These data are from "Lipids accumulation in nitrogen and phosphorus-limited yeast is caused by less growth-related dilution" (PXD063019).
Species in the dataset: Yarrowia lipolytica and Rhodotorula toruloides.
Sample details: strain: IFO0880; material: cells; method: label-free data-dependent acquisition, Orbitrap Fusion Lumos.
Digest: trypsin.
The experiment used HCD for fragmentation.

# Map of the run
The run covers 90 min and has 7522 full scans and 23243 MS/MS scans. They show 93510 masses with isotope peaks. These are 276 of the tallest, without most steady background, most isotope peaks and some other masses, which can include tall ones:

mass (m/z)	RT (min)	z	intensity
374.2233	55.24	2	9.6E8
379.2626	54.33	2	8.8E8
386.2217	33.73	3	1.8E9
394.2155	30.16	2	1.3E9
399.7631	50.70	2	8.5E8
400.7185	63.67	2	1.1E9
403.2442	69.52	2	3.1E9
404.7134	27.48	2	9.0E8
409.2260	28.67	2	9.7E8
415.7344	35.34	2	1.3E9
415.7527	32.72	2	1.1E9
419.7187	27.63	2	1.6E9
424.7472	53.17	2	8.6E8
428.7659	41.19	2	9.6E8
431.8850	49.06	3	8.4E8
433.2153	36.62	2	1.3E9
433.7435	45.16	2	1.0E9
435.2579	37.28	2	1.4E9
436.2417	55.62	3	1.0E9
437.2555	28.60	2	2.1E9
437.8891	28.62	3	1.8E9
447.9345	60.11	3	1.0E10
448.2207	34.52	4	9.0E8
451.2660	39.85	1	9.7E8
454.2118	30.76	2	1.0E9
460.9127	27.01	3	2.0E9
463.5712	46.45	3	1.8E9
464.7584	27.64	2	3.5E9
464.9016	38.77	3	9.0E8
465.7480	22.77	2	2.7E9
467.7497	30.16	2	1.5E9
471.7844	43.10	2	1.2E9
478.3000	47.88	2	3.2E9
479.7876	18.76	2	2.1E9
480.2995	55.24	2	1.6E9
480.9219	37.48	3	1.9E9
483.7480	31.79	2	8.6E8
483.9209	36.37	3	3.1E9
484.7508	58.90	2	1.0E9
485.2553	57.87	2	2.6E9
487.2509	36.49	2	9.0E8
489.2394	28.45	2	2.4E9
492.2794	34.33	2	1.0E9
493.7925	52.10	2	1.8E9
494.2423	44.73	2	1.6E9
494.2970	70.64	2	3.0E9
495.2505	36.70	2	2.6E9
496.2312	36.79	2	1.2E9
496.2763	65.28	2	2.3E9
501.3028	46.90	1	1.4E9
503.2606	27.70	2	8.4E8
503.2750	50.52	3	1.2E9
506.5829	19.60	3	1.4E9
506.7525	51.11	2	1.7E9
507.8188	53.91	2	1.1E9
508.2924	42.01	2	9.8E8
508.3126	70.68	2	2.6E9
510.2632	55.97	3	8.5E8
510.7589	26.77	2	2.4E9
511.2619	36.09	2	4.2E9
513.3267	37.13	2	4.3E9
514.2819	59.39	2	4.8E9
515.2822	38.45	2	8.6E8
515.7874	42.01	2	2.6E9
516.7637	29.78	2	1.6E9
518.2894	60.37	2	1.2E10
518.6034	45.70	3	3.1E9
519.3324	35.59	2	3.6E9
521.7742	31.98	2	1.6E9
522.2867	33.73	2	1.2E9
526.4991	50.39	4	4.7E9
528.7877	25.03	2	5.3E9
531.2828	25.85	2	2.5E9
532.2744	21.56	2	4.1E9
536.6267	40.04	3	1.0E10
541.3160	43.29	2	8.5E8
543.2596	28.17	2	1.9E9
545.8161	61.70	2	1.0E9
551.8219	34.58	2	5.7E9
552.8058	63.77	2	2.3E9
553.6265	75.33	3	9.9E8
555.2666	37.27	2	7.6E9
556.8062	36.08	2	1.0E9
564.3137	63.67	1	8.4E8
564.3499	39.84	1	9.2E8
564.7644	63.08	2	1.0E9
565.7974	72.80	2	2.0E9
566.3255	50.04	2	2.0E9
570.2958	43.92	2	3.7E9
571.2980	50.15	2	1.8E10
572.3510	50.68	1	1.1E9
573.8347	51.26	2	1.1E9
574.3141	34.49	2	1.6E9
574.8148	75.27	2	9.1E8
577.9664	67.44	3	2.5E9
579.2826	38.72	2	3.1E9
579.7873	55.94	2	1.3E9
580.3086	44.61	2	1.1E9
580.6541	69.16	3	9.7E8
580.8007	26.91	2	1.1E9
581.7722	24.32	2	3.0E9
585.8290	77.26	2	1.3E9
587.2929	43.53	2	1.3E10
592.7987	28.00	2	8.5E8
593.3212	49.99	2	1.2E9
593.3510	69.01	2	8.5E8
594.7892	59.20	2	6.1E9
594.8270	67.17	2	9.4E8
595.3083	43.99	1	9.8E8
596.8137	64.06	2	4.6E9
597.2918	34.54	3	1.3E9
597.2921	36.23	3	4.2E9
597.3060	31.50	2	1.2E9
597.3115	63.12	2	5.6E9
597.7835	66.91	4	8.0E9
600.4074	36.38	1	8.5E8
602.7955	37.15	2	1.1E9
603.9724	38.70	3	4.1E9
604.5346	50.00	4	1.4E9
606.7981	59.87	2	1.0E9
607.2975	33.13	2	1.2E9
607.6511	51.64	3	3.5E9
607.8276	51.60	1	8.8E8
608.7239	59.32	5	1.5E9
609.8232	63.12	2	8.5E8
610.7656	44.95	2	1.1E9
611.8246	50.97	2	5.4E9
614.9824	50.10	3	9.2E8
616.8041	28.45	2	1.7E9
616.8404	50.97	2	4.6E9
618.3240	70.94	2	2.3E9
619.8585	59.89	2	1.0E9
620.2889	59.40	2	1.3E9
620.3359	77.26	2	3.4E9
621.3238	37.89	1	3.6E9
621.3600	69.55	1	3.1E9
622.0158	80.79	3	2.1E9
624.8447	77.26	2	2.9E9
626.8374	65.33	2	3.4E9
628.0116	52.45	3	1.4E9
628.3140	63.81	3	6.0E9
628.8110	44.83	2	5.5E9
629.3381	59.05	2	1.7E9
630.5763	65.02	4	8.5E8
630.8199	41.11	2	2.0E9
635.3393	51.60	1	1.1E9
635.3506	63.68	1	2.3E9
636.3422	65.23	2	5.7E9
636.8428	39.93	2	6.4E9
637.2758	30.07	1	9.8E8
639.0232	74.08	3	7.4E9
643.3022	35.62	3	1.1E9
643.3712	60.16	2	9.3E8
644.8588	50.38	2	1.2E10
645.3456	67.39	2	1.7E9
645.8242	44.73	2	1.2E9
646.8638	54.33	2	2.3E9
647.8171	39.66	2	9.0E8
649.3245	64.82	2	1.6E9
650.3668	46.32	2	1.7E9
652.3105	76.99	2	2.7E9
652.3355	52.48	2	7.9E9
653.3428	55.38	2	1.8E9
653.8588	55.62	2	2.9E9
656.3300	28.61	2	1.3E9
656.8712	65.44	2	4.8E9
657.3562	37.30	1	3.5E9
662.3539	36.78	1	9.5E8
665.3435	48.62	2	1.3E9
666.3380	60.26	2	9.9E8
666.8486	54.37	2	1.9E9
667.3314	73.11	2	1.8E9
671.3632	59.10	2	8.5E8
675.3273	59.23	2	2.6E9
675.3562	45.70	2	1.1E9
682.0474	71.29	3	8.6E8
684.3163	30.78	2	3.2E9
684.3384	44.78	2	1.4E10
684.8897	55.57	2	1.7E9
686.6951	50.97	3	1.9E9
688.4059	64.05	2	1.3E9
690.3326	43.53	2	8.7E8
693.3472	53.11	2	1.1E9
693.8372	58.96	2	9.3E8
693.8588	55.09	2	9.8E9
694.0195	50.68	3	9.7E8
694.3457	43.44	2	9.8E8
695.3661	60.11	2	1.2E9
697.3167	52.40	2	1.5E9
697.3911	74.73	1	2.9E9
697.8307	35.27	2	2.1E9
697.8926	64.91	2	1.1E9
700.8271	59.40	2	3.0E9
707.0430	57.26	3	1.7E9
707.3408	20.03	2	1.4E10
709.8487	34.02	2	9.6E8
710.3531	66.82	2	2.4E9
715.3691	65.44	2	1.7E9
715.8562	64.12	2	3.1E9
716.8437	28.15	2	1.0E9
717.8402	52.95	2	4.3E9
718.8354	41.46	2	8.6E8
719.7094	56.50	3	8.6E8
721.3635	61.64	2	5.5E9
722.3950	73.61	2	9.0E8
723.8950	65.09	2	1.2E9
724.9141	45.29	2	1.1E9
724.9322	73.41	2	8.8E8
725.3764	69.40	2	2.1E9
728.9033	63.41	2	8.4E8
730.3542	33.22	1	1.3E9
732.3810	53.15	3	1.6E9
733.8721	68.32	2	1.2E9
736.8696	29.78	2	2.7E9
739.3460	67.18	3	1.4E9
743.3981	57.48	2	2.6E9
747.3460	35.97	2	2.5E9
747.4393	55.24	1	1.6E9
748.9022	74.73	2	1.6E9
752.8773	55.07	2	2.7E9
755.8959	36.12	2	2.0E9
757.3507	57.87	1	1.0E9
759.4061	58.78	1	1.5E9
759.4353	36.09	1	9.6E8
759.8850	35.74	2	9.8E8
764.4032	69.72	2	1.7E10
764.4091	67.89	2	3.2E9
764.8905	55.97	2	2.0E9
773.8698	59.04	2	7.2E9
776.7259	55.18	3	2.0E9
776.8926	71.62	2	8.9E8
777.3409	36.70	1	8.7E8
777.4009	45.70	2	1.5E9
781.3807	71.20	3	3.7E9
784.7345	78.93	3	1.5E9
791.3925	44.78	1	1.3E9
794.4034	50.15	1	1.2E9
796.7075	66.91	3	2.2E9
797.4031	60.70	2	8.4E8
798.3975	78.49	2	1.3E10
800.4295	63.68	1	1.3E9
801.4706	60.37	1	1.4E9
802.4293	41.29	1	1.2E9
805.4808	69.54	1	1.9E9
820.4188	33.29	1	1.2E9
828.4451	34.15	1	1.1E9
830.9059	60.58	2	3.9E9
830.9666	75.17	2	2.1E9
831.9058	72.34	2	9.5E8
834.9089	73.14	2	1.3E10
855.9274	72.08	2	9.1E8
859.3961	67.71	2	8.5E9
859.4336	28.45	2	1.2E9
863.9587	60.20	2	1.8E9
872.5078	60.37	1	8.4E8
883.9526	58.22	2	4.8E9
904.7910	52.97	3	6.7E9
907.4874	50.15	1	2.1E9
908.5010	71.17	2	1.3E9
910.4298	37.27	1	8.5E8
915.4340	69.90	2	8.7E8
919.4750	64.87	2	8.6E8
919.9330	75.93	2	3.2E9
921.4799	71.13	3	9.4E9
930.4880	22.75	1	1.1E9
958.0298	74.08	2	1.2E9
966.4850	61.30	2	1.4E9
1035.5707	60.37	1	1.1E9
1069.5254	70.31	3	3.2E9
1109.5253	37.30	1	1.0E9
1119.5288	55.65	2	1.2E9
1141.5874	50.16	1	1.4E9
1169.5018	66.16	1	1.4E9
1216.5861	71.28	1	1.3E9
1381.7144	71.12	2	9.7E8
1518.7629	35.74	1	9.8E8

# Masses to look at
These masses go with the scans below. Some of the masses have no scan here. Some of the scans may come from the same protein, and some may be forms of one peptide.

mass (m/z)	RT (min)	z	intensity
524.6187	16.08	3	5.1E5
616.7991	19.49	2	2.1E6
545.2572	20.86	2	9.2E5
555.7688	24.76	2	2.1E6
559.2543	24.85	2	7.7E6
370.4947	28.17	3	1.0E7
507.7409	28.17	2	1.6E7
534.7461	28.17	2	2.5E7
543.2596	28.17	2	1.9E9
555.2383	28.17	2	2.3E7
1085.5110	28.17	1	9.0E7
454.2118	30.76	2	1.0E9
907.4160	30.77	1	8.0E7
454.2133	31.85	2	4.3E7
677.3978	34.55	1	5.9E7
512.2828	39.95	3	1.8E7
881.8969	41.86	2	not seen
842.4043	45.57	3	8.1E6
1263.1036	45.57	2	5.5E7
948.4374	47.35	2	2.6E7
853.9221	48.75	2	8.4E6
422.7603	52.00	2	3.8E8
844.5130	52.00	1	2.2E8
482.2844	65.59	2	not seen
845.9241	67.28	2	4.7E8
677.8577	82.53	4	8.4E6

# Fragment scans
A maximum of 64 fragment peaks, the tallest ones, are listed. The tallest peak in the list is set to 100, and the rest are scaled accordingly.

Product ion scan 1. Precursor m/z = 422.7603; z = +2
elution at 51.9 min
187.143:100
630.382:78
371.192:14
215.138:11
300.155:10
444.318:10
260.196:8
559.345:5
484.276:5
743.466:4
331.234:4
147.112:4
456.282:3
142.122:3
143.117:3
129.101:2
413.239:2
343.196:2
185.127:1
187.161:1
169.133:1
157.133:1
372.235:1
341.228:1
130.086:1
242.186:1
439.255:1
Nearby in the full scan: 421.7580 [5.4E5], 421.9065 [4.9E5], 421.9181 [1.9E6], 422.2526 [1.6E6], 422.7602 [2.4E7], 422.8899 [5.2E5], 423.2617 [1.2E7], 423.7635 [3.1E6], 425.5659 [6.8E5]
Sequence: TIADLALK, probability 99%
Interpreted peaks: 129.10 y1-H2O; 130.09 y1-NH3; 147.11 y1; 157.13 int IA-CO; 185.13 int IA; 187.14 a2; 215.14 b2; 242.19 y2-H2O; 260.20 y2; 300.16 int IAD; 331.23 y3; 371.19 int ADLA; 372.24 y7²⁺; 413.24 int IADL; 444.32 y4; 559.35 y5; 630.38 y6; 743.47 y7

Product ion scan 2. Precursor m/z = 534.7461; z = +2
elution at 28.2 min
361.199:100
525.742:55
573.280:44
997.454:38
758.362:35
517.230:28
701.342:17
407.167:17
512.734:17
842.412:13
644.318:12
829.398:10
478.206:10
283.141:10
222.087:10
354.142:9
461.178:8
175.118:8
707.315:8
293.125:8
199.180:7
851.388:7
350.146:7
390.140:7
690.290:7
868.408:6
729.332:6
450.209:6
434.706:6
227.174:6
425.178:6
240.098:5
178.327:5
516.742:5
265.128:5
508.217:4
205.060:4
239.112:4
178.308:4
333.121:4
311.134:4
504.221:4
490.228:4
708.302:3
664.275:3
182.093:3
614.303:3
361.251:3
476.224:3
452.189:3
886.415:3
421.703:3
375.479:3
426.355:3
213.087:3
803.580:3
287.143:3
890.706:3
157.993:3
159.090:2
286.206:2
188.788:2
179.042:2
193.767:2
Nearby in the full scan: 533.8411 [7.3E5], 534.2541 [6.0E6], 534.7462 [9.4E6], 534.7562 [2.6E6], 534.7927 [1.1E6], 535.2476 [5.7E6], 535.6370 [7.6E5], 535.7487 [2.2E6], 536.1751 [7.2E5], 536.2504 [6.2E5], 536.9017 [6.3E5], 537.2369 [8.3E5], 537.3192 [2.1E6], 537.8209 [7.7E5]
Sequence: AQ[Ammonia-loss]GAGGAPDWR, probability 70% / another sequence or form, probability 30%
Interpreted peaks: 159.09 imm W; 175.12 y1; 213.09 int PD; 222.09 b3-H2O; 240.10 b3; 283.14 a4; 293.13 b4-H2O; 311.13 b4; 350.15 b5-H2O; 361.20 y2; 407.17 b6-H2O; 425.18 b6; 434.71 y9-H2O²⁺; 476.22 y3; 478.21 b7-H2O; 490.23 y10-H2O²⁺; 525.74 parent-H2O²⁺; 573.28 y4; 644.32 y5; 690.29 b9-H2O; 701.34 y6; 708.30 b9; 758.36 y7; 829.40 y8; 868.41 y9-H2O; 886.42 y9; 997.45 y10

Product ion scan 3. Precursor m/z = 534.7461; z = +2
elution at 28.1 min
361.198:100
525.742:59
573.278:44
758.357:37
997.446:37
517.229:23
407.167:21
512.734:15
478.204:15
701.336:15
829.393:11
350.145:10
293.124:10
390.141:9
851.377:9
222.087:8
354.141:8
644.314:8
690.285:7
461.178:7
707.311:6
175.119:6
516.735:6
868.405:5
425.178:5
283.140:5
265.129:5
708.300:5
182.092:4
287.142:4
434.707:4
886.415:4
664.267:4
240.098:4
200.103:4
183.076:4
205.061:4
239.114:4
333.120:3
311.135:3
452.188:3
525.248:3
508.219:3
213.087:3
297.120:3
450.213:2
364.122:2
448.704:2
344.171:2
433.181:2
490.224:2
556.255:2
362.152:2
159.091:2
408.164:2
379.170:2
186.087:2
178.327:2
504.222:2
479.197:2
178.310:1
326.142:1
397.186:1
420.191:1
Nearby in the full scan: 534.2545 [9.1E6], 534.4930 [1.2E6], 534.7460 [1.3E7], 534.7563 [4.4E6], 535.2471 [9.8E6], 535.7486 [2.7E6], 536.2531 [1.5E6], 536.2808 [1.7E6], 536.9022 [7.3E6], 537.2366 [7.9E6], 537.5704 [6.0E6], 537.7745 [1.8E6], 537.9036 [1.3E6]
Sequence: AQ[Ammonia-loss]GAGGAPDWR, probability 70% / another sequence or form, probability 30%
Interpreted peaks: 159.09 imm W; 175.12 y1; 183.08 b2; 186.09 int GAG; 213.09 int PD; 222.09 b3-H2O; 240.10 b3; 283.14 a4; 293.12 b4-H2O; 297.12 int Q[Ammonia-loss]GAG; 311.14 b4; 344.17 y2-NH3; 350.15 b5-H2O; 361.20 y2; 407.17 b6-H2O; 425.18 b6; 434.71 y9-H2O²⁺; 478.20 b7-H2O; 490.22 y10-H2O²⁺; 525.74 parent-H2O²⁺; 556.26 y4-NH3; 573.28 y4; 644.31 y5; 690.29 b9-H2O; 701.34 y6; 708.30 b9; 758.36 y7; 829.39 y8; 868.41 y9-H2O; 886.42 y9; 997.45 y10

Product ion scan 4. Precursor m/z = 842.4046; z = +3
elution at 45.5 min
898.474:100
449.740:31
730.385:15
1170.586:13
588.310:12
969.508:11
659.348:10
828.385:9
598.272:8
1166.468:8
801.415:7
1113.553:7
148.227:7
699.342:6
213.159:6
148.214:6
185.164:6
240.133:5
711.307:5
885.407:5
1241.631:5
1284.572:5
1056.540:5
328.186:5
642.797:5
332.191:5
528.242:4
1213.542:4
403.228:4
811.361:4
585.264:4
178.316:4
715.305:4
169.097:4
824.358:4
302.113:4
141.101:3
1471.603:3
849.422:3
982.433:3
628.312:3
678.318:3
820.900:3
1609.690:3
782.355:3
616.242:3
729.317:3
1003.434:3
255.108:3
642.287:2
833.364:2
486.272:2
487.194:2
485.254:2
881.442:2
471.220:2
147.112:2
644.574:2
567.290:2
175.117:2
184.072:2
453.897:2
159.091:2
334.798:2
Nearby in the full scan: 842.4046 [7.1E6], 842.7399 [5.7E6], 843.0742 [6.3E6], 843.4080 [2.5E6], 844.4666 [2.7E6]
Sequence: IVDWNAEGPSSGAAGGSAPAAAGQAGQK, probability 99%
Interpreted peaks: 141.10 int AP-CO; 147.11 y1; 159.09 imm W; 169.10 int AP; 185.16 a2; 213.16 b2; 240.13 int APA; 302.11 int DW; 328.19 b3; 332.19 y3; 403.23 y4; 449.74 y10²⁺; 471.22 int PSSGAA; 485.25 y11²⁺; 487.19 int DWNA; 588.31 y6; 628.31 b5; 659.35 y7; 699.34 b6; 730.39 y8; 801.42 y9; 811.36 b7-NH3; 820.90 y20²⁺; 828.39 b7; 849.42 y21²⁺; 881.44 y10-NH3; 885.41 b8; 898.47 y10; 969.51 y11; 1056.54 y12; 1113.55 y13; 1170.59 y14; 1213.54 b12; 1241.63 y15; 1284.57 b13

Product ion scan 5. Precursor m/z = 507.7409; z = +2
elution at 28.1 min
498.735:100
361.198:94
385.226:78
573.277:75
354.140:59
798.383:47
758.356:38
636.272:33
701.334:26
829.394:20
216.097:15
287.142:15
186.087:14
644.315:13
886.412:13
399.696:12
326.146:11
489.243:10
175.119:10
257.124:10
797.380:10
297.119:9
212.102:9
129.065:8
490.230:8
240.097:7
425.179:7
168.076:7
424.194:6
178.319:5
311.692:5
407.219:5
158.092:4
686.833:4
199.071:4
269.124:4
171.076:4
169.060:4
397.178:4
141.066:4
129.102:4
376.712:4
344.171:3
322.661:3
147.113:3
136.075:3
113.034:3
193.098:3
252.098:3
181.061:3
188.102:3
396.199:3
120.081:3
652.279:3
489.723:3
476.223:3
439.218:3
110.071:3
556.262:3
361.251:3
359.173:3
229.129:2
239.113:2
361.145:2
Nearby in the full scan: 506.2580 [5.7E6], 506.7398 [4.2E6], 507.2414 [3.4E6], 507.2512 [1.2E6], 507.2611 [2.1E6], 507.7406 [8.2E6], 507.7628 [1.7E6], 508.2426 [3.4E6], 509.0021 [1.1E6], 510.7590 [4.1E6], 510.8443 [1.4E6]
Sequence: QGAGGAPDWR, probability 99%
Interpreted peaks: 129.07 int GA; 158.09 a2; 168.08 b2-H2O; 169.06 b2-NH3; 175.12 y1; 186.09 b2; 229.13 a3; 239.11 b3-H2O; 240.10 b3-NH3; 257.12 b3; 297.12 b4-NH3; 322.66 y5²⁺; 344.17 y2-NH3; 354.14 b5-NH3; 361.20 y2; 424.19 b6-H2O; 425.18 b6-NH3; 476.22 y3; 498.74 parent-H2O²⁺; 573.28 y4; 636.27 b8-H2O; 644.32 y5; 701.33 y6; 758.36 y7; 829.39 y8; 886.41 y9

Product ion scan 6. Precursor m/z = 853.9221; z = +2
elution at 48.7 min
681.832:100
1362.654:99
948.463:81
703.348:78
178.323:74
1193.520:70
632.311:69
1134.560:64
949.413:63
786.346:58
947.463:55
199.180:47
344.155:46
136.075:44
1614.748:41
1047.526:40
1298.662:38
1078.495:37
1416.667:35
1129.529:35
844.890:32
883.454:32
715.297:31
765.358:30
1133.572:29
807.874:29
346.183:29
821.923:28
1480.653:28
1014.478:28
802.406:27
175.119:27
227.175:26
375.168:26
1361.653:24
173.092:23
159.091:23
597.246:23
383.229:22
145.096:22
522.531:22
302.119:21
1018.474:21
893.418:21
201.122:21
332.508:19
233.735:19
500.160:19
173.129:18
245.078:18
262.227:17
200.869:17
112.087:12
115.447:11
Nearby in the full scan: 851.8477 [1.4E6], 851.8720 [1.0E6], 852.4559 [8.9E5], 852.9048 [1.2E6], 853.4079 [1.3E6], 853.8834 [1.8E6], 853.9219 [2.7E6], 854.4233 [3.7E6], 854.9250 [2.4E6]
Sequence: ILSSLDEM[Oxidation]VASAQGNR, probability 99%
Interpreted peaks: 112.09 imm R-NH3; 175.12 y1; 199.18 a2; 227.18 b2; 344.16 int SAQG; 346.18 y3; 383.23 b4-H2O; 632.31 y6; 703.35 y7; 821.92 parent-CH4SO²⁺; 1078.50 y10; 1129.53 y11-CH4SO; 1193.52 y11; 1361.65 b13; 1416.67 y14-CH4SO; 1480.65 y14

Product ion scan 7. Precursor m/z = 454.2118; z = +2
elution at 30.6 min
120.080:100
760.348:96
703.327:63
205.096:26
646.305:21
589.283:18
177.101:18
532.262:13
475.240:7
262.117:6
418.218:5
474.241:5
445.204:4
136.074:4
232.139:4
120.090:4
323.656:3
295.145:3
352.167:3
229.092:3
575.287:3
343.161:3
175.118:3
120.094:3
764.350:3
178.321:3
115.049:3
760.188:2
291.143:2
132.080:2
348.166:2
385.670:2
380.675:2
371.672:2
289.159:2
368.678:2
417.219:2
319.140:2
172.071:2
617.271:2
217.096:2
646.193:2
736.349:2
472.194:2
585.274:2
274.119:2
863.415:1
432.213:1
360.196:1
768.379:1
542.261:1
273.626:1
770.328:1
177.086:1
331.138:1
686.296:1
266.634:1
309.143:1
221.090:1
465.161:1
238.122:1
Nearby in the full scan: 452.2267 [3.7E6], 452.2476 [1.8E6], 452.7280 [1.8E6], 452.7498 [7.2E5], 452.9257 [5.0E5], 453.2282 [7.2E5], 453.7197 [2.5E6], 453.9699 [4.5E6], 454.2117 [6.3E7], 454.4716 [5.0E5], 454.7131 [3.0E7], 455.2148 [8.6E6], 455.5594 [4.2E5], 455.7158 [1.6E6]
Sequence: FGGGGGGWGR, probability 99%
Interpreted peaks: 115.05 int GG; 120.08 imm F; 172.07 int GGG; 175.12 y1; 177.10 a2; 205.10 b2; 229.09 int GGGG; 232.14 y2; 262.12 b3; 266.63 y5²⁺; 291.14 a4; 295.15 y6²⁺; 319.14 b4; 323.66 y7²⁺; 352.17 y8²⁺; 380.68 y9²⁺; 418.22 y3; 445.20 parent-H2O²⁺; 472.19 b7-H2O; 475.24 y4; 532.26 y5; 589.28 y6; 646.31 y7; 686.30 y8-NH3; 703.33 y8; 760.35 y9

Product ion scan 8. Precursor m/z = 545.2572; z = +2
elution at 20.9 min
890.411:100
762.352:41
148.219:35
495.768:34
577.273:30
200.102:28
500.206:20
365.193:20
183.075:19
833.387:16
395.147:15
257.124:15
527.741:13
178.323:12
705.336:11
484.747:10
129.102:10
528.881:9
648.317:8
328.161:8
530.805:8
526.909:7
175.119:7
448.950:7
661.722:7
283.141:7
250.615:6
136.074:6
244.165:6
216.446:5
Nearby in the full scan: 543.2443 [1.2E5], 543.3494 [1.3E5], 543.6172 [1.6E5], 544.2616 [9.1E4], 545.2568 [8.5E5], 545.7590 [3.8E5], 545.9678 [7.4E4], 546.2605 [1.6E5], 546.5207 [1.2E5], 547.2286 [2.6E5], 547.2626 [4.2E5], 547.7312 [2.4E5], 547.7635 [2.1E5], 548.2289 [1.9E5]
Sequence: AQGAGGAPDW[Trp->Kynurenin]R, probability 90%
Interpreted peaks: 175.12 y1; 183.08 b2-NH3; 200.10 b2; 257.12 b3; 283.14 int GGAP; 328.16 b4; 365.19 y2; 577.27 y4; 705.34 y6; 762.35 y7; 833.39 y8; 890.41 y9

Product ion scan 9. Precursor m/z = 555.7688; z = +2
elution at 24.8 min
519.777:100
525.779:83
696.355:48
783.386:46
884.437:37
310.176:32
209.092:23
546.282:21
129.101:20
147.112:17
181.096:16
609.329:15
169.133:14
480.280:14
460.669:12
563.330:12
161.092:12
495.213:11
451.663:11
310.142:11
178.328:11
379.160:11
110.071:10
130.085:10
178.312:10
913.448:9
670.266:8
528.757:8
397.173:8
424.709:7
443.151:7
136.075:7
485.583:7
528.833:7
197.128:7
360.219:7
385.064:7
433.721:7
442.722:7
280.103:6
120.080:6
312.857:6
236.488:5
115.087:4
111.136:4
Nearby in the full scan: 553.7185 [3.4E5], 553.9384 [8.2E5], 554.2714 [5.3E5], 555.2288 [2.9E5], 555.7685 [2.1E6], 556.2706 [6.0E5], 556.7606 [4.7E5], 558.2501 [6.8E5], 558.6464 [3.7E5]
Sequence: EPTSSEGIYK, probability 99%
Interpreted peaks: 129.10 y1-H2O; 130.09 y1-NH3; 136.08 imm Y; 147.11 y1; 209.09 b2-H2O; 310.14 b3-H2O; 310.18 y2; 397.17 b4-H2O; 433.72 y8-H2O²⁺; 442.72 y8²⁺; 480.28 y4; 609.33 y5; 670.27 b7-H2O; 696.36 y6; 783.39 y7; 884.44 y8

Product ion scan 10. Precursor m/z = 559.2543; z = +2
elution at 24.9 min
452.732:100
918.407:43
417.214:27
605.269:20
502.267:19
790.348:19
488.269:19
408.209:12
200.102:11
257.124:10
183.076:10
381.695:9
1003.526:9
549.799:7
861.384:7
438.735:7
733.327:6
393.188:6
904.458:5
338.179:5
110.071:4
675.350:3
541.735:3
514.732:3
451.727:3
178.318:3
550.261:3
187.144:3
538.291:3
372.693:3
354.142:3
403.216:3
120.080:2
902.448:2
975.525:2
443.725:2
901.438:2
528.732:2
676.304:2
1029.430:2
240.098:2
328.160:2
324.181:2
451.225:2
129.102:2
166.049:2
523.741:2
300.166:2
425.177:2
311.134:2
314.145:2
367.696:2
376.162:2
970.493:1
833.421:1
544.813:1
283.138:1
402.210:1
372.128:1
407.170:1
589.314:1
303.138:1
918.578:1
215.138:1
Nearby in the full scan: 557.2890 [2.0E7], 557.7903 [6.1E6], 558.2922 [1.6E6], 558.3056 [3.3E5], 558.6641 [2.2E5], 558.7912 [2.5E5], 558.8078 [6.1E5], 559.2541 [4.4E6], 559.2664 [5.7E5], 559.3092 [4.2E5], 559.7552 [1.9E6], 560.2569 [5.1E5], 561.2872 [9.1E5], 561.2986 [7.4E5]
Relative to scan 8, the neutral mass is about 27.99 Da heavier. Recurring here: that scan's b2, b3 and b4. Shifted by that mass: scan 8's y2 to 393.19, y4 to 605.27, y6 to 733.33, y7 to 790.35, y8 to 861.38.
Sequence: AQGAGGAPDW[Dioxidation]R, probability 90%
Interpreted peaks: 183.08 b2-NH3; 200.10 b2; 240.10 b3-NH3; 257.12 b3; 283.14 int GGAP; 300.17 a4; 311.13 b4-NH3; 314.15 int QGAG; 328.16 b4; 376.16 y2-NH3; 393.19 y2; 425.18 b6-NH3; 514.73 y10-H2O²⁺; 523.74 y10²⁺; 605.27 y4; 676.30 y5; 733.33 y6; 790.35 y7; 861.38 y8; 918.41 y9; 1029.43 y10-NH3

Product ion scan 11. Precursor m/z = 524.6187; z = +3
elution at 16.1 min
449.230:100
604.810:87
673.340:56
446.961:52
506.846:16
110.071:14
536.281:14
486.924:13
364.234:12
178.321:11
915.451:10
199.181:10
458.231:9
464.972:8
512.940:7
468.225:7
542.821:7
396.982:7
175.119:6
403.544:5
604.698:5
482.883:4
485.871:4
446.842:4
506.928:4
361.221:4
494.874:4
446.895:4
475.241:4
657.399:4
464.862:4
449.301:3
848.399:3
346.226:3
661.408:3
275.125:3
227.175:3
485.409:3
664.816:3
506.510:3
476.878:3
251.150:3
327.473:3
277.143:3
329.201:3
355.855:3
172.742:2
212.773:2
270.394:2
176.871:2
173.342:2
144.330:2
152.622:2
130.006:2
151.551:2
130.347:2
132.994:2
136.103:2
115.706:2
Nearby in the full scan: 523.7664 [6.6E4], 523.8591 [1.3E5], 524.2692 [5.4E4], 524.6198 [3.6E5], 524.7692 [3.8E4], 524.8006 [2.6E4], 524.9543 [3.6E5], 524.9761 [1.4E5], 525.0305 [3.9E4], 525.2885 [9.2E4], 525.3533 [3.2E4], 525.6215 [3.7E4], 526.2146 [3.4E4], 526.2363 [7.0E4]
Sequence: LLHHRPPASSDSVR, probability 90%
Interpreted peaks: 110.07 imm H; 175.12 y1; 199.18 a2; 227.18 b2; 251.15 b4²⁺; 275.13 int HH; 329.20 b5²⁺; 346.23 b3-H2O; 361.22 y3; 364.23 b3; 403.54 y11³⁺; 449.23 y9-H2O²⁺; 458.23 y9²⁺; 486.92 y13³⁺; 536.28 y10²⁺; 604.81 y11²⁺; 657.40 b5; 673.34 y12²⁺; 915.45 y9

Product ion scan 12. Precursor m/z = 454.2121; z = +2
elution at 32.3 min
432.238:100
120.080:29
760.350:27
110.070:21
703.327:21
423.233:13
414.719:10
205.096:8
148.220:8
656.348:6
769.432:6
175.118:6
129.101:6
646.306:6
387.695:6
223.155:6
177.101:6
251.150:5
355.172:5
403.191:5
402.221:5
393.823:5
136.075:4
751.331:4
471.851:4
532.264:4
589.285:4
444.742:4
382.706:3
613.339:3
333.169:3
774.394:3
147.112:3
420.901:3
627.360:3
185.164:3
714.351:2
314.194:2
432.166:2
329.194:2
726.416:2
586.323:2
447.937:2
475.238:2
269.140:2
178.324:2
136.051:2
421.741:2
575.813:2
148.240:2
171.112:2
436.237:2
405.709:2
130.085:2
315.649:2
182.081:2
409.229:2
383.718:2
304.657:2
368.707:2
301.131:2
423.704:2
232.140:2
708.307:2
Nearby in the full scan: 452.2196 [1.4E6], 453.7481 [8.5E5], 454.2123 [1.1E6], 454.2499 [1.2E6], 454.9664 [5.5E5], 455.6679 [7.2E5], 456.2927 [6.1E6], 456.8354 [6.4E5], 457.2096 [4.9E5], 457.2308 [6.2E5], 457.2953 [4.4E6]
Same precursor as scan 7, but 2 min later. Recurring here: that scan's y1, y2, y4, y5, y6, y7, y8 and y9.
Sequence: FGGGGGGWGR, probability 99%
Interpreted peaks: 120.08 imm F; 175.12 y1; 177.10 a2; 205.10 b2; 232.14 y2; 301.13 b4-H2O; 475.24 y4; 532.26 y5; 589.29 y6; 646.31 y7; 703.33 y8; 760.35 y9

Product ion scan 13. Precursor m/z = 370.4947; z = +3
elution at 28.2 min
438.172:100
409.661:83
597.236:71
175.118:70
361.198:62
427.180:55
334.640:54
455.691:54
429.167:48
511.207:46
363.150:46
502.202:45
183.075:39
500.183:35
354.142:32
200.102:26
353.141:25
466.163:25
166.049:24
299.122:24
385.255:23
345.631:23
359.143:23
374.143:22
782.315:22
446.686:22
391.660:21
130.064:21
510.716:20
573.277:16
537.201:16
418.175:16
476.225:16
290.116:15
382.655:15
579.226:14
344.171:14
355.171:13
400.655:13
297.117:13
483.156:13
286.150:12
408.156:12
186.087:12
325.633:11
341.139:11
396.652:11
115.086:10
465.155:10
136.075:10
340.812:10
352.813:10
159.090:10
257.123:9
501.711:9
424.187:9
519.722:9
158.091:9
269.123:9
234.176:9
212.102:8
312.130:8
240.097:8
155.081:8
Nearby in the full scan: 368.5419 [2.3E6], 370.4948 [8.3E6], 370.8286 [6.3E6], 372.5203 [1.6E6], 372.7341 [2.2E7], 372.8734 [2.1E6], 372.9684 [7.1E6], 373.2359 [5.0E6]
Against scan 10, the neutral mass is about 8.03 Da lighter. Recurring here: scan 10's b2 and b3. Shifted by that mass, divided by the ion's charge: that scan's y4 to 597.24, y7 to 782.32, y10²⁺ to 519.72.
Sequence: AQGAGGAPDWR plus an aluminium ion in place of three protons (+23.958 Da), site not determined, probability 90%
Interpreted peaks: 158.09 y1-NH3; 159.09 imm W; 175.12 y1; 183.08 b2-NH3; 186.09 int QG; 200.10 b2; 240.10 b3-NH3; 257.12 b3; 290.12 y4-H2O²⁺; 299.12 y4²⁺; 325.63 y5-H2O²⁺; 334.64 y5²⁺; 344.17 y2-NH3; 354.14 y6-H2O²⁺; 361.20 y2; 363.15 y6²⁺; 382.66 y7-H2O²⁺; 391.66 y7²⁺; 418.18 y8-H2O²⁺; 427.18 y8²⁺; 446.69 y9-H2O²⁺; 455.69 y9²⁺; 483.16 y3-NH3; 500.18 y3; 510.72 y10-H2O²⁺; 511.21 y10-NH3²⁺; 519.72 y10²⁺; 579.23 y4-H2O; 597.24 y4; 782.32 y7

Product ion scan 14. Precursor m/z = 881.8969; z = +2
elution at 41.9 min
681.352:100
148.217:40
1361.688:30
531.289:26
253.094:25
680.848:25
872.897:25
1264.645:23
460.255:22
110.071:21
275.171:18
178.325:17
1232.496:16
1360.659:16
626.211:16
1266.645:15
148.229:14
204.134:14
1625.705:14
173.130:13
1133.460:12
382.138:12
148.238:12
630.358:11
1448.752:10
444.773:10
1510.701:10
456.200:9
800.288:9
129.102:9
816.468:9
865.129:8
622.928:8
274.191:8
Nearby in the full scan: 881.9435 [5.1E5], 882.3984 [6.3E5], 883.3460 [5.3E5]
Sequence: HDEDESSFSVVAGGAAGK, probability 99%
Interpreted peaks: 110.07 imm H; 129.10 y1-H2O; 204.13 y2; 253.09 b2; 275.17 y3; 382.14 b3; 460.26 y6; 531.29 y7; 626.21 b5; 630.36 y8; 816.47 y10; 872.90 parent-H2O²⁺; 1133.46 b10; 1232.50 b11; 1266.65 y14; 1510.70 y16; 1625.71 y17

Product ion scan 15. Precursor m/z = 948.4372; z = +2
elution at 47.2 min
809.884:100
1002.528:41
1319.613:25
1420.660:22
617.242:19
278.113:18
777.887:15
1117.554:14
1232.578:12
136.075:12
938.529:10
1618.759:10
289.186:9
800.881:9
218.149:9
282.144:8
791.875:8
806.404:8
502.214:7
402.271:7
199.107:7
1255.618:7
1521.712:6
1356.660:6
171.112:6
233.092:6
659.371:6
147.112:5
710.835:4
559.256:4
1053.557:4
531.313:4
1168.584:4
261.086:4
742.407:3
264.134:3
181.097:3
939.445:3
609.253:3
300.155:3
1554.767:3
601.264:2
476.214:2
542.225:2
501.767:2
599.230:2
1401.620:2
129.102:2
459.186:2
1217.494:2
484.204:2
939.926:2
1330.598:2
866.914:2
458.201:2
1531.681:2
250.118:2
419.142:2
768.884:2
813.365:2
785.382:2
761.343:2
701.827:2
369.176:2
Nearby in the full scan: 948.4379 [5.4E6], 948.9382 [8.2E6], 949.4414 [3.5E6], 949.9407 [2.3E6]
Sequence: YNPTTSDDPVM[Oxidation]QELAAK, probability 99%
Interpreted peaks: 129.10 y1-H2O; 136.08 imm Y; 147.11 y1; 171.11 int PT-CO; 181.10 int PT-H2O; 199.11 int PT; 218.15 y2; 250.12 a2; 261.09 b2-NH3; 278.11 b2; 282.14 int PTT-H2O; 289.19 y3; 300.16 int PTT; 402.27 y4; 419.14 int TSDD; 458.20 b4-H2O; 459.19 b4-NH3; 476.21 b4; 501.77 y9²⁺; 502.21 int PTTSD; 531.31 y5; 559.26 b5-H2O; 601.26 int PVM[Oxidation]QE; 617.24 int PTTSDD; 659.37 y6; 701.83 y13-H2O²⁺; 710.84 y13²⁺; 742.41 y7-CH4SO; 777.89 y15-CH4SO²⁺; 800.88 y15-H2O²⁺; 806.40 y7; 809.88 y15²⁺; 938.53 y9-CH4SO; 939.93 parent-NH3²⁺; 1002.53 y9; 1053.56 y10-CH4SO; 1117.55 y10; 1168.58 y11-CH4SO; 1232.58 y11; 1255.62 y12-CH4SO; 1319.61 y12; 1356.66 y13-CH4SO; 1420.66 y13; 1521.71 y14; 1554.77 y15-CH4SO; 1618.76 y15

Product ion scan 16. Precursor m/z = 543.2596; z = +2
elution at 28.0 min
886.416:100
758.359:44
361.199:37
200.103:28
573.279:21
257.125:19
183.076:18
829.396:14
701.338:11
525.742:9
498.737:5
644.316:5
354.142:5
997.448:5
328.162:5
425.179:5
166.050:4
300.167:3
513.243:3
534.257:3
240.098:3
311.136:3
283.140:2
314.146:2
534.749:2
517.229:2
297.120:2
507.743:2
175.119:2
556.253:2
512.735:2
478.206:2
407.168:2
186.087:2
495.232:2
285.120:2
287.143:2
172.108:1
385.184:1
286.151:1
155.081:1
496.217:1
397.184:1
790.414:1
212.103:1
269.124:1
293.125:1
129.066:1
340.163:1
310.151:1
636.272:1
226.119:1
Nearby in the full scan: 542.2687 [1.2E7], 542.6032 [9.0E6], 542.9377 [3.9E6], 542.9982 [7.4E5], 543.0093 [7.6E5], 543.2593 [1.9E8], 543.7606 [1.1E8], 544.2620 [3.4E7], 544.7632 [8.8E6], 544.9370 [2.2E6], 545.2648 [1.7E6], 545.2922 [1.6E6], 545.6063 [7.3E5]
Compared with scan 8, this peptide measures about 4.00 Da lighter. Recurring here: that scan's b2, b3, b4 and y1. Moved by the same mass: scan 8's y2 to 361.20, y4 to 573.28, y6 to 701.34, y7 to 758.36, y8 to 829.40.
Sequence: AQGAGGAPDWR, probability 99%
Interpreted peaks: 129.07 int GA; 172.11 a2; 175.12 y1; 183.08 b2-NH3; 186.09 int QG; 200.10 b2; 226.12 int GAP; 240.10 b3-NH3; 257.13 b3; 283.14 int GGAP; 300.17 a4; 310.15 b4-H2O; 311.14 b4-NH3; 314.15 y5-NH3²⁺; 328.16 b4; 361.20 y2; 385.18 b5; 425.18 b6-NH3; 495.23 b7-H2O; 496.22 b7-NH3; 498.74 y10-H2O²⁺; 507.74 y10²⁺; 513.24 b7; 534.26 parent-H2O²⁺; 534.75 parent-NH3²⁺; 556.25 y4-NH3; 573.28 y4; 644.32 y5; 701.34 y6; 758.36 y7; 829.40 y8; 886.42 y9; 997.45 y10-NH3

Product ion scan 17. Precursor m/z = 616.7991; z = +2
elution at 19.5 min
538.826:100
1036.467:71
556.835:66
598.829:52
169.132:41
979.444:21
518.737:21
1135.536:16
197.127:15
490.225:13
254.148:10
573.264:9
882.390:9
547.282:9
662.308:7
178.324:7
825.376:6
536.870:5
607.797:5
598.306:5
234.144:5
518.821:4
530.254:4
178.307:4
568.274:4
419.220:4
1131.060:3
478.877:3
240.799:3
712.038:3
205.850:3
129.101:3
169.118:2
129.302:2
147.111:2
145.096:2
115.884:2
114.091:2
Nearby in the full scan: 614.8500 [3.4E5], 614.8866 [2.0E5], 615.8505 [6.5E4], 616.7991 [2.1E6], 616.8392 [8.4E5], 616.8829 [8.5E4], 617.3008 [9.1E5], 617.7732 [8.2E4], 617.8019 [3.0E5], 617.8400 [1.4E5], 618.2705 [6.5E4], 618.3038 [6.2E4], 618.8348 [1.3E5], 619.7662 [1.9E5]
Sequence: PVGPGYDQGQSK, probability 99%
Interpreted peaks: 129.10 y1-H2O; 147.11 y1; 169.13 a2; 197.13 b2; 234.14 y2; 254.15 b3; 419.22 y4; 490.23 y9²⁺; 518.74 y10²⁺; 530.25 y5-NH3; 547.28 y5; 568.27 y11²⁺; 607.80 parent-H2O²⁺; 662.31 y6; 825.38 y7; 882.39 y8; 979.44 y9; 1036.47 y10; 1135.54 y11

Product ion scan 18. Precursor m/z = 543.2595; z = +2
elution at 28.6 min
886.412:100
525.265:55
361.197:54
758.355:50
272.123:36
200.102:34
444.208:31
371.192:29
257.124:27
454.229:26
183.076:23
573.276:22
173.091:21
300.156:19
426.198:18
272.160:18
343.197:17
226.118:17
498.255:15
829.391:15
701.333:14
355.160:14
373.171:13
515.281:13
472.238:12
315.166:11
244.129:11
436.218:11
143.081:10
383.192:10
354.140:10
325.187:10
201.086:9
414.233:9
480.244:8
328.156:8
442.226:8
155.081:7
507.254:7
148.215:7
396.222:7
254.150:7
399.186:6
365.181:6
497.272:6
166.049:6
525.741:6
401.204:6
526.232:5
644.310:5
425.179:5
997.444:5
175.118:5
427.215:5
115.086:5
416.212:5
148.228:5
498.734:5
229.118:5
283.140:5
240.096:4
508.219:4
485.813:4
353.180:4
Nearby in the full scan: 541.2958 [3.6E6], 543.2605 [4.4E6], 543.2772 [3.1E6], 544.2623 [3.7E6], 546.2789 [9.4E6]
Same precursor as scan 16. Recurring here: scan 16's y1, y2, y4, y5, y6, y7, y8 and y9.
Sequence: AQGAGGAPDWR, probability 99%
Interpreted peaks: 175.12 y1; 183.08 b2-NH3; 200.10 b2; 226.12 int GAP; 240.10 b3-NH3; 257.12 b3; 283.14 int GGAP; 328.16 b4; 361.20 y2; 425.18 b6-NH3; 498.73 y10-H2O²⁺; 573.28 y4; 644.31 y5; 701.33 y6; 758.36 y7; 829.39 y8; 886.41 y9; 997.44 y10-NH3

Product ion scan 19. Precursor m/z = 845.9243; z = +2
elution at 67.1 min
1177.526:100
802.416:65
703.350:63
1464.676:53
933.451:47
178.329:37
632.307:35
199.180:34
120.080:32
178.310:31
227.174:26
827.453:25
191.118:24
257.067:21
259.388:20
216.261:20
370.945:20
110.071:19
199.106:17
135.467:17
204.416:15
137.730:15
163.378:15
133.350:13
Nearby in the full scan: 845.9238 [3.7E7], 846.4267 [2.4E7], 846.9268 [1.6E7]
Against scan 6, the neutral mass is about 16.00 Da lighter. Shared peaks include that scan's b2, y6 and y7. Moved by the same mass: scan 6's y11 to 1177.53, y14 to 1464.68.
Sequence: ILSSLDEMVASAQGNR, probability 90%
Interpreted peaks: 199.18 a2; 227.17 b2; 632.31 y6; 703.35 y7; 802.42 y8; 933.45 y9; 1177.53 y11; 1464.68 y14

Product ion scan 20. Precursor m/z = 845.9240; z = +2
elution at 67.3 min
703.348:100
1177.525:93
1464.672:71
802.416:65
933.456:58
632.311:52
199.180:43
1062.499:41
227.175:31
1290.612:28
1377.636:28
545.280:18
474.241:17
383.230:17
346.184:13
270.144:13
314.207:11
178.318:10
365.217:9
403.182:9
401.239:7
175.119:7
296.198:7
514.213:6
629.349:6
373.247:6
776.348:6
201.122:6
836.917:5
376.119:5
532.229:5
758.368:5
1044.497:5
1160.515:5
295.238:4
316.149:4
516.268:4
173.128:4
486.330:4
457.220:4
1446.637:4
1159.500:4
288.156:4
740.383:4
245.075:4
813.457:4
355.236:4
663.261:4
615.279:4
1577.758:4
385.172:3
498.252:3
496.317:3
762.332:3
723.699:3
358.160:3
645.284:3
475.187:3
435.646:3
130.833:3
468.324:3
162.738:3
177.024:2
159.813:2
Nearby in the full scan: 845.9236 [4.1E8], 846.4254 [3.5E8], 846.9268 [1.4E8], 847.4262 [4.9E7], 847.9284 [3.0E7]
The same precursor as scan 19 and at about the same time. Shared peaks include that scan's b2, y6, y7, y8, y9, y11 and y14.
Sequence: ILSSLDEMVASAQGNR, probability 99%
Interpreted peaks: 173.13 int LS-CO; 175.12 y1; 199.18 a2; 201.12 int LS; 227.18 b2; 245.08 int DE; 270.14 int LSS-H2O; 288.16 int LSS; 296.20 b3-H2O; 314.21 b3; 316.15 int SLD; 346.18 y3; 358.16 int LDE; 373.25 a4; 376.12 int DEM; 383.23 b4-H2O; 401.24 b4; 403.18 int SSLD; 474.24 y4; 475.19 int DEMV; 496.32 b5-H2O; 545.28 y5; 615.28 y6-NH3; 629.35 b6; 632.31 y6; 703.35 y7; 740.38 b7-H2O; 802.42 y8; 836.92 parent-H2O²⁺; 933.46 y9; 1044.50 y10-H2O; 1062.50 y10; 1177.53 y11; 1290.61 y12; 1377.64 y13; 1464.67 y14; 1577.76 y15

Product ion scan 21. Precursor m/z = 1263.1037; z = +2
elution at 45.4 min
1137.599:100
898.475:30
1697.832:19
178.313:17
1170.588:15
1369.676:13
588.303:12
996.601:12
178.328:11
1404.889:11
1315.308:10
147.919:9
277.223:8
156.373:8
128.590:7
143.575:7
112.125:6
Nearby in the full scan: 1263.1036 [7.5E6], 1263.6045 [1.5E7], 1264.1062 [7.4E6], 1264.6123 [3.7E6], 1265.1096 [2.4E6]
Same neutral mass as scan 4, at another charge and at about the same time. Recurring here: scan 4's y6, y10 and y14.
Sequence: IVDWNAEGPSSGAAGGSAPAAAGQAGQK, probability 60% / another sequence or form, probability 40%
Interpreted peaks: 588.30 y6; 898.48 y10; 1170.59 y14; 1369.68 y17; 1697.83 y21

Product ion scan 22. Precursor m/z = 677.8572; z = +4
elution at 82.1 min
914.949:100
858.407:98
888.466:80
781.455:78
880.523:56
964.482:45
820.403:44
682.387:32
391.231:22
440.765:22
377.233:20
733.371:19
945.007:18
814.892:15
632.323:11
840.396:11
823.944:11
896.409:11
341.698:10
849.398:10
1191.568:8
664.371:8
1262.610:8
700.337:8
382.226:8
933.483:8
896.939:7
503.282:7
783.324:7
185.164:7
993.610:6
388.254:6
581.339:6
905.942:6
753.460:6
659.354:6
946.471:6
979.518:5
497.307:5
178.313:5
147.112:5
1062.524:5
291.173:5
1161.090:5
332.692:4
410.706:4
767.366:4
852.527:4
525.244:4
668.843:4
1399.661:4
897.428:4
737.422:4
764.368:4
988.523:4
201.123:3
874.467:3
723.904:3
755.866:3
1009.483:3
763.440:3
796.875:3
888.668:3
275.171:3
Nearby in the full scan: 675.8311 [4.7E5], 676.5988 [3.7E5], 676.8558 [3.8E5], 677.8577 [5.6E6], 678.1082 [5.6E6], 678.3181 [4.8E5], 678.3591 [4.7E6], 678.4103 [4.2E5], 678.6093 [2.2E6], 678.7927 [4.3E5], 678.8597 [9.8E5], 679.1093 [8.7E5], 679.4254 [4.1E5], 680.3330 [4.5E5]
Sequence: unknown

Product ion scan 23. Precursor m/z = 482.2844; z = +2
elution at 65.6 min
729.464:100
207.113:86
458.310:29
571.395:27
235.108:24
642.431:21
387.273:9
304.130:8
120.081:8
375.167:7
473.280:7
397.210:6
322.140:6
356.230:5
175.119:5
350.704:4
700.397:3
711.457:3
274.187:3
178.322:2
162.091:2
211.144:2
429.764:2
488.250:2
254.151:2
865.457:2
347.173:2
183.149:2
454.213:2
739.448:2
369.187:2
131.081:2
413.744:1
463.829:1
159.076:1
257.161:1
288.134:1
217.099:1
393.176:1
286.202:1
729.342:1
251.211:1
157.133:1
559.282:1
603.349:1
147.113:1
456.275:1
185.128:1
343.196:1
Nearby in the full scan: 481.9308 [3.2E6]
Sequence: SFSALALVR, probability 99%
Interpreted peaks: 120.08 imm F; 131.08 int SA-CO; 157.13 int AL-CO; 159.08 int SA; 175.12 y1; 185.13 int AL; 207.11 a2; 217.10 b2-H2O; 235.11 b2; 257.16 y2-NH3; 274.19 y2; 286.20 y5²⁺; 304.13 b3-H2O; 322.14 b3; 343.20 int SALA; 356.23 y7-H2O²⁺; 375.17 b4-H2O; 387.27 y3; 393.18 b4; 429.76 y8-H2O²⁺; 458.31 y4; 473.28 parent-H2O²⁺; 488.25 b5-H2O; 571.40 y5; 642.43 y6; 711.46 y7-H2O; 729.46 y7

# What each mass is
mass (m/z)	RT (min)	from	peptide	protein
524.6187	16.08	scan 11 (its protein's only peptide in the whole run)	LLHHRPPASSDSVR	Nuclear pore complex protein Nup85 (A0A0K3CAZ0) (rests on one peptide)
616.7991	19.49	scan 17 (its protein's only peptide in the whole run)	PVGPGYDQGQSK	DNA-(apurinic or apyrimidinic site) endonuclease (A0A0K3C6V8) (rests on one peptide)
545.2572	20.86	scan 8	AQGAGGAPDW[Trp->Kynurenin]R	Eukaryotic translation initiation factor 3 subunit D (A0A0K3CDI2)
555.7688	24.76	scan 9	EPTSSEGIYK	NIP1
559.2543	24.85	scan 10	AQGAGGAPDW[Dioxidation]R	Eukaryotic translation initiation factor 3 subunit D (A0A0K3CDI2)
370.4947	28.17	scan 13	AQGAGGAPDWR + an aluminium ion in place of three protons (+23.958 Da) (site open)	Eukaryotic translation initiation factor 3 subunit D (A0A0K3CDI2)
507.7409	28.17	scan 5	QGAGGAPDWR	Eukaryotic translation initiation factor 3 subunit D (A0A0K3CDI2)
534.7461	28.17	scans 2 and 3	AQ[Ammonia-loss]GAGGAPDWR (uncertain)	Eukaryotic translation initiation factor 3 subunit D (A0A0K3CDI2), if the peptide is right
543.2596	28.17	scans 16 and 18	AQGAGGAPDWR	Eukaryotic translation initiation factor 3 subunit D (A0A0K3CDI2)
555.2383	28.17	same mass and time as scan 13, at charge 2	AQGAGGAPDWR + an aluminium ion in place of three protons (+23.958 Da) (site open)	Eukaryotic translation initiation factor 3 subunit D (A0A0K3CDI2)
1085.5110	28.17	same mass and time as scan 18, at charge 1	AQGAGGAPDWR	Eukaryotic translation initiation factor 3 subunit D (A0A0K3CDI2)
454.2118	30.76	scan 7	FGGGGGGWGR	Eukaryotic translation initiation factor 3 subunit D (A0A0K3CDI2)
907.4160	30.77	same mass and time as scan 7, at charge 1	FGGGGGGWGR	Eukaryotic translation initiation factor 3 subunit D (A0A0K3CDI2)
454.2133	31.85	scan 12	FGGGGGGWGR	Eukaryotic translation initiation factor 3 subunit D (A0A0K3CDI2)
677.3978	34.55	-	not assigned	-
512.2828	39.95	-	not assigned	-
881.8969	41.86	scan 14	HDEDESSFSVVAGGAAGK	Eukaryotic translation initiation factor 3 subunit D (A0A0K3CDI2)
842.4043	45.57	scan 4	IVDWNAEGPSSGAAGGSAPAAAGQAGQK	Eukaryotic translation initiation factor 3 subunit D (A0A0K3CDI2)
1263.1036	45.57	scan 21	IVDWNAEGPSSGAAGGSAPAAAGQAGQK (uncertain)	Eukaryotic translation initiation factor 3 subunit D (A0A0K3CDI2), if the peptide is right
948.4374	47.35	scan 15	YNPTTSDDPVM[Oxidation]QELAAK	Eukaryotic translation initiation factor 3 subunit D (A0A0K3CDI2)
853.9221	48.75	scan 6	ILSSLDEM[Oxidation]VASAQGNR	NIP1
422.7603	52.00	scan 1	TIADLALK	Eukaryotic translation initiation factor 3 subunit D (A0A0K3CDI2)
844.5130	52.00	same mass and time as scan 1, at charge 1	TIADLALK	Eukaryotic translation initiation factor 3 subunit D (A0A0K3CDI2)
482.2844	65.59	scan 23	SFSALALVR	NIP1
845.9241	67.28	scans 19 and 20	ILSSLDEMVASAQGNR	NIP1
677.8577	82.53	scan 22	not assigned	-

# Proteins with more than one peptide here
- Scans 1, 4, 5, 7, 8, 10, 12, 13, 14, 15, 16 and 18: 7 peptides of Eukaryotic translation initiation factor 3 subunit D (FGENESH: predicted gene_5.16, A0A0K3CDI2). These scans cover residues 47-74, 98-115, 176-185, 269-285, 455-465 and 548-555 of its 605 residues. Scans 2, 3 and 21 may belong here too.
- Scans 6, 9, 19, 20 and 23: 3 peptides of Eukaryotic translation initiation factor 3 subunit C (NIP1, A0A2T0AEI7). These scans cover residues 93-108, 203-212 and 427-435 of its 834 residues.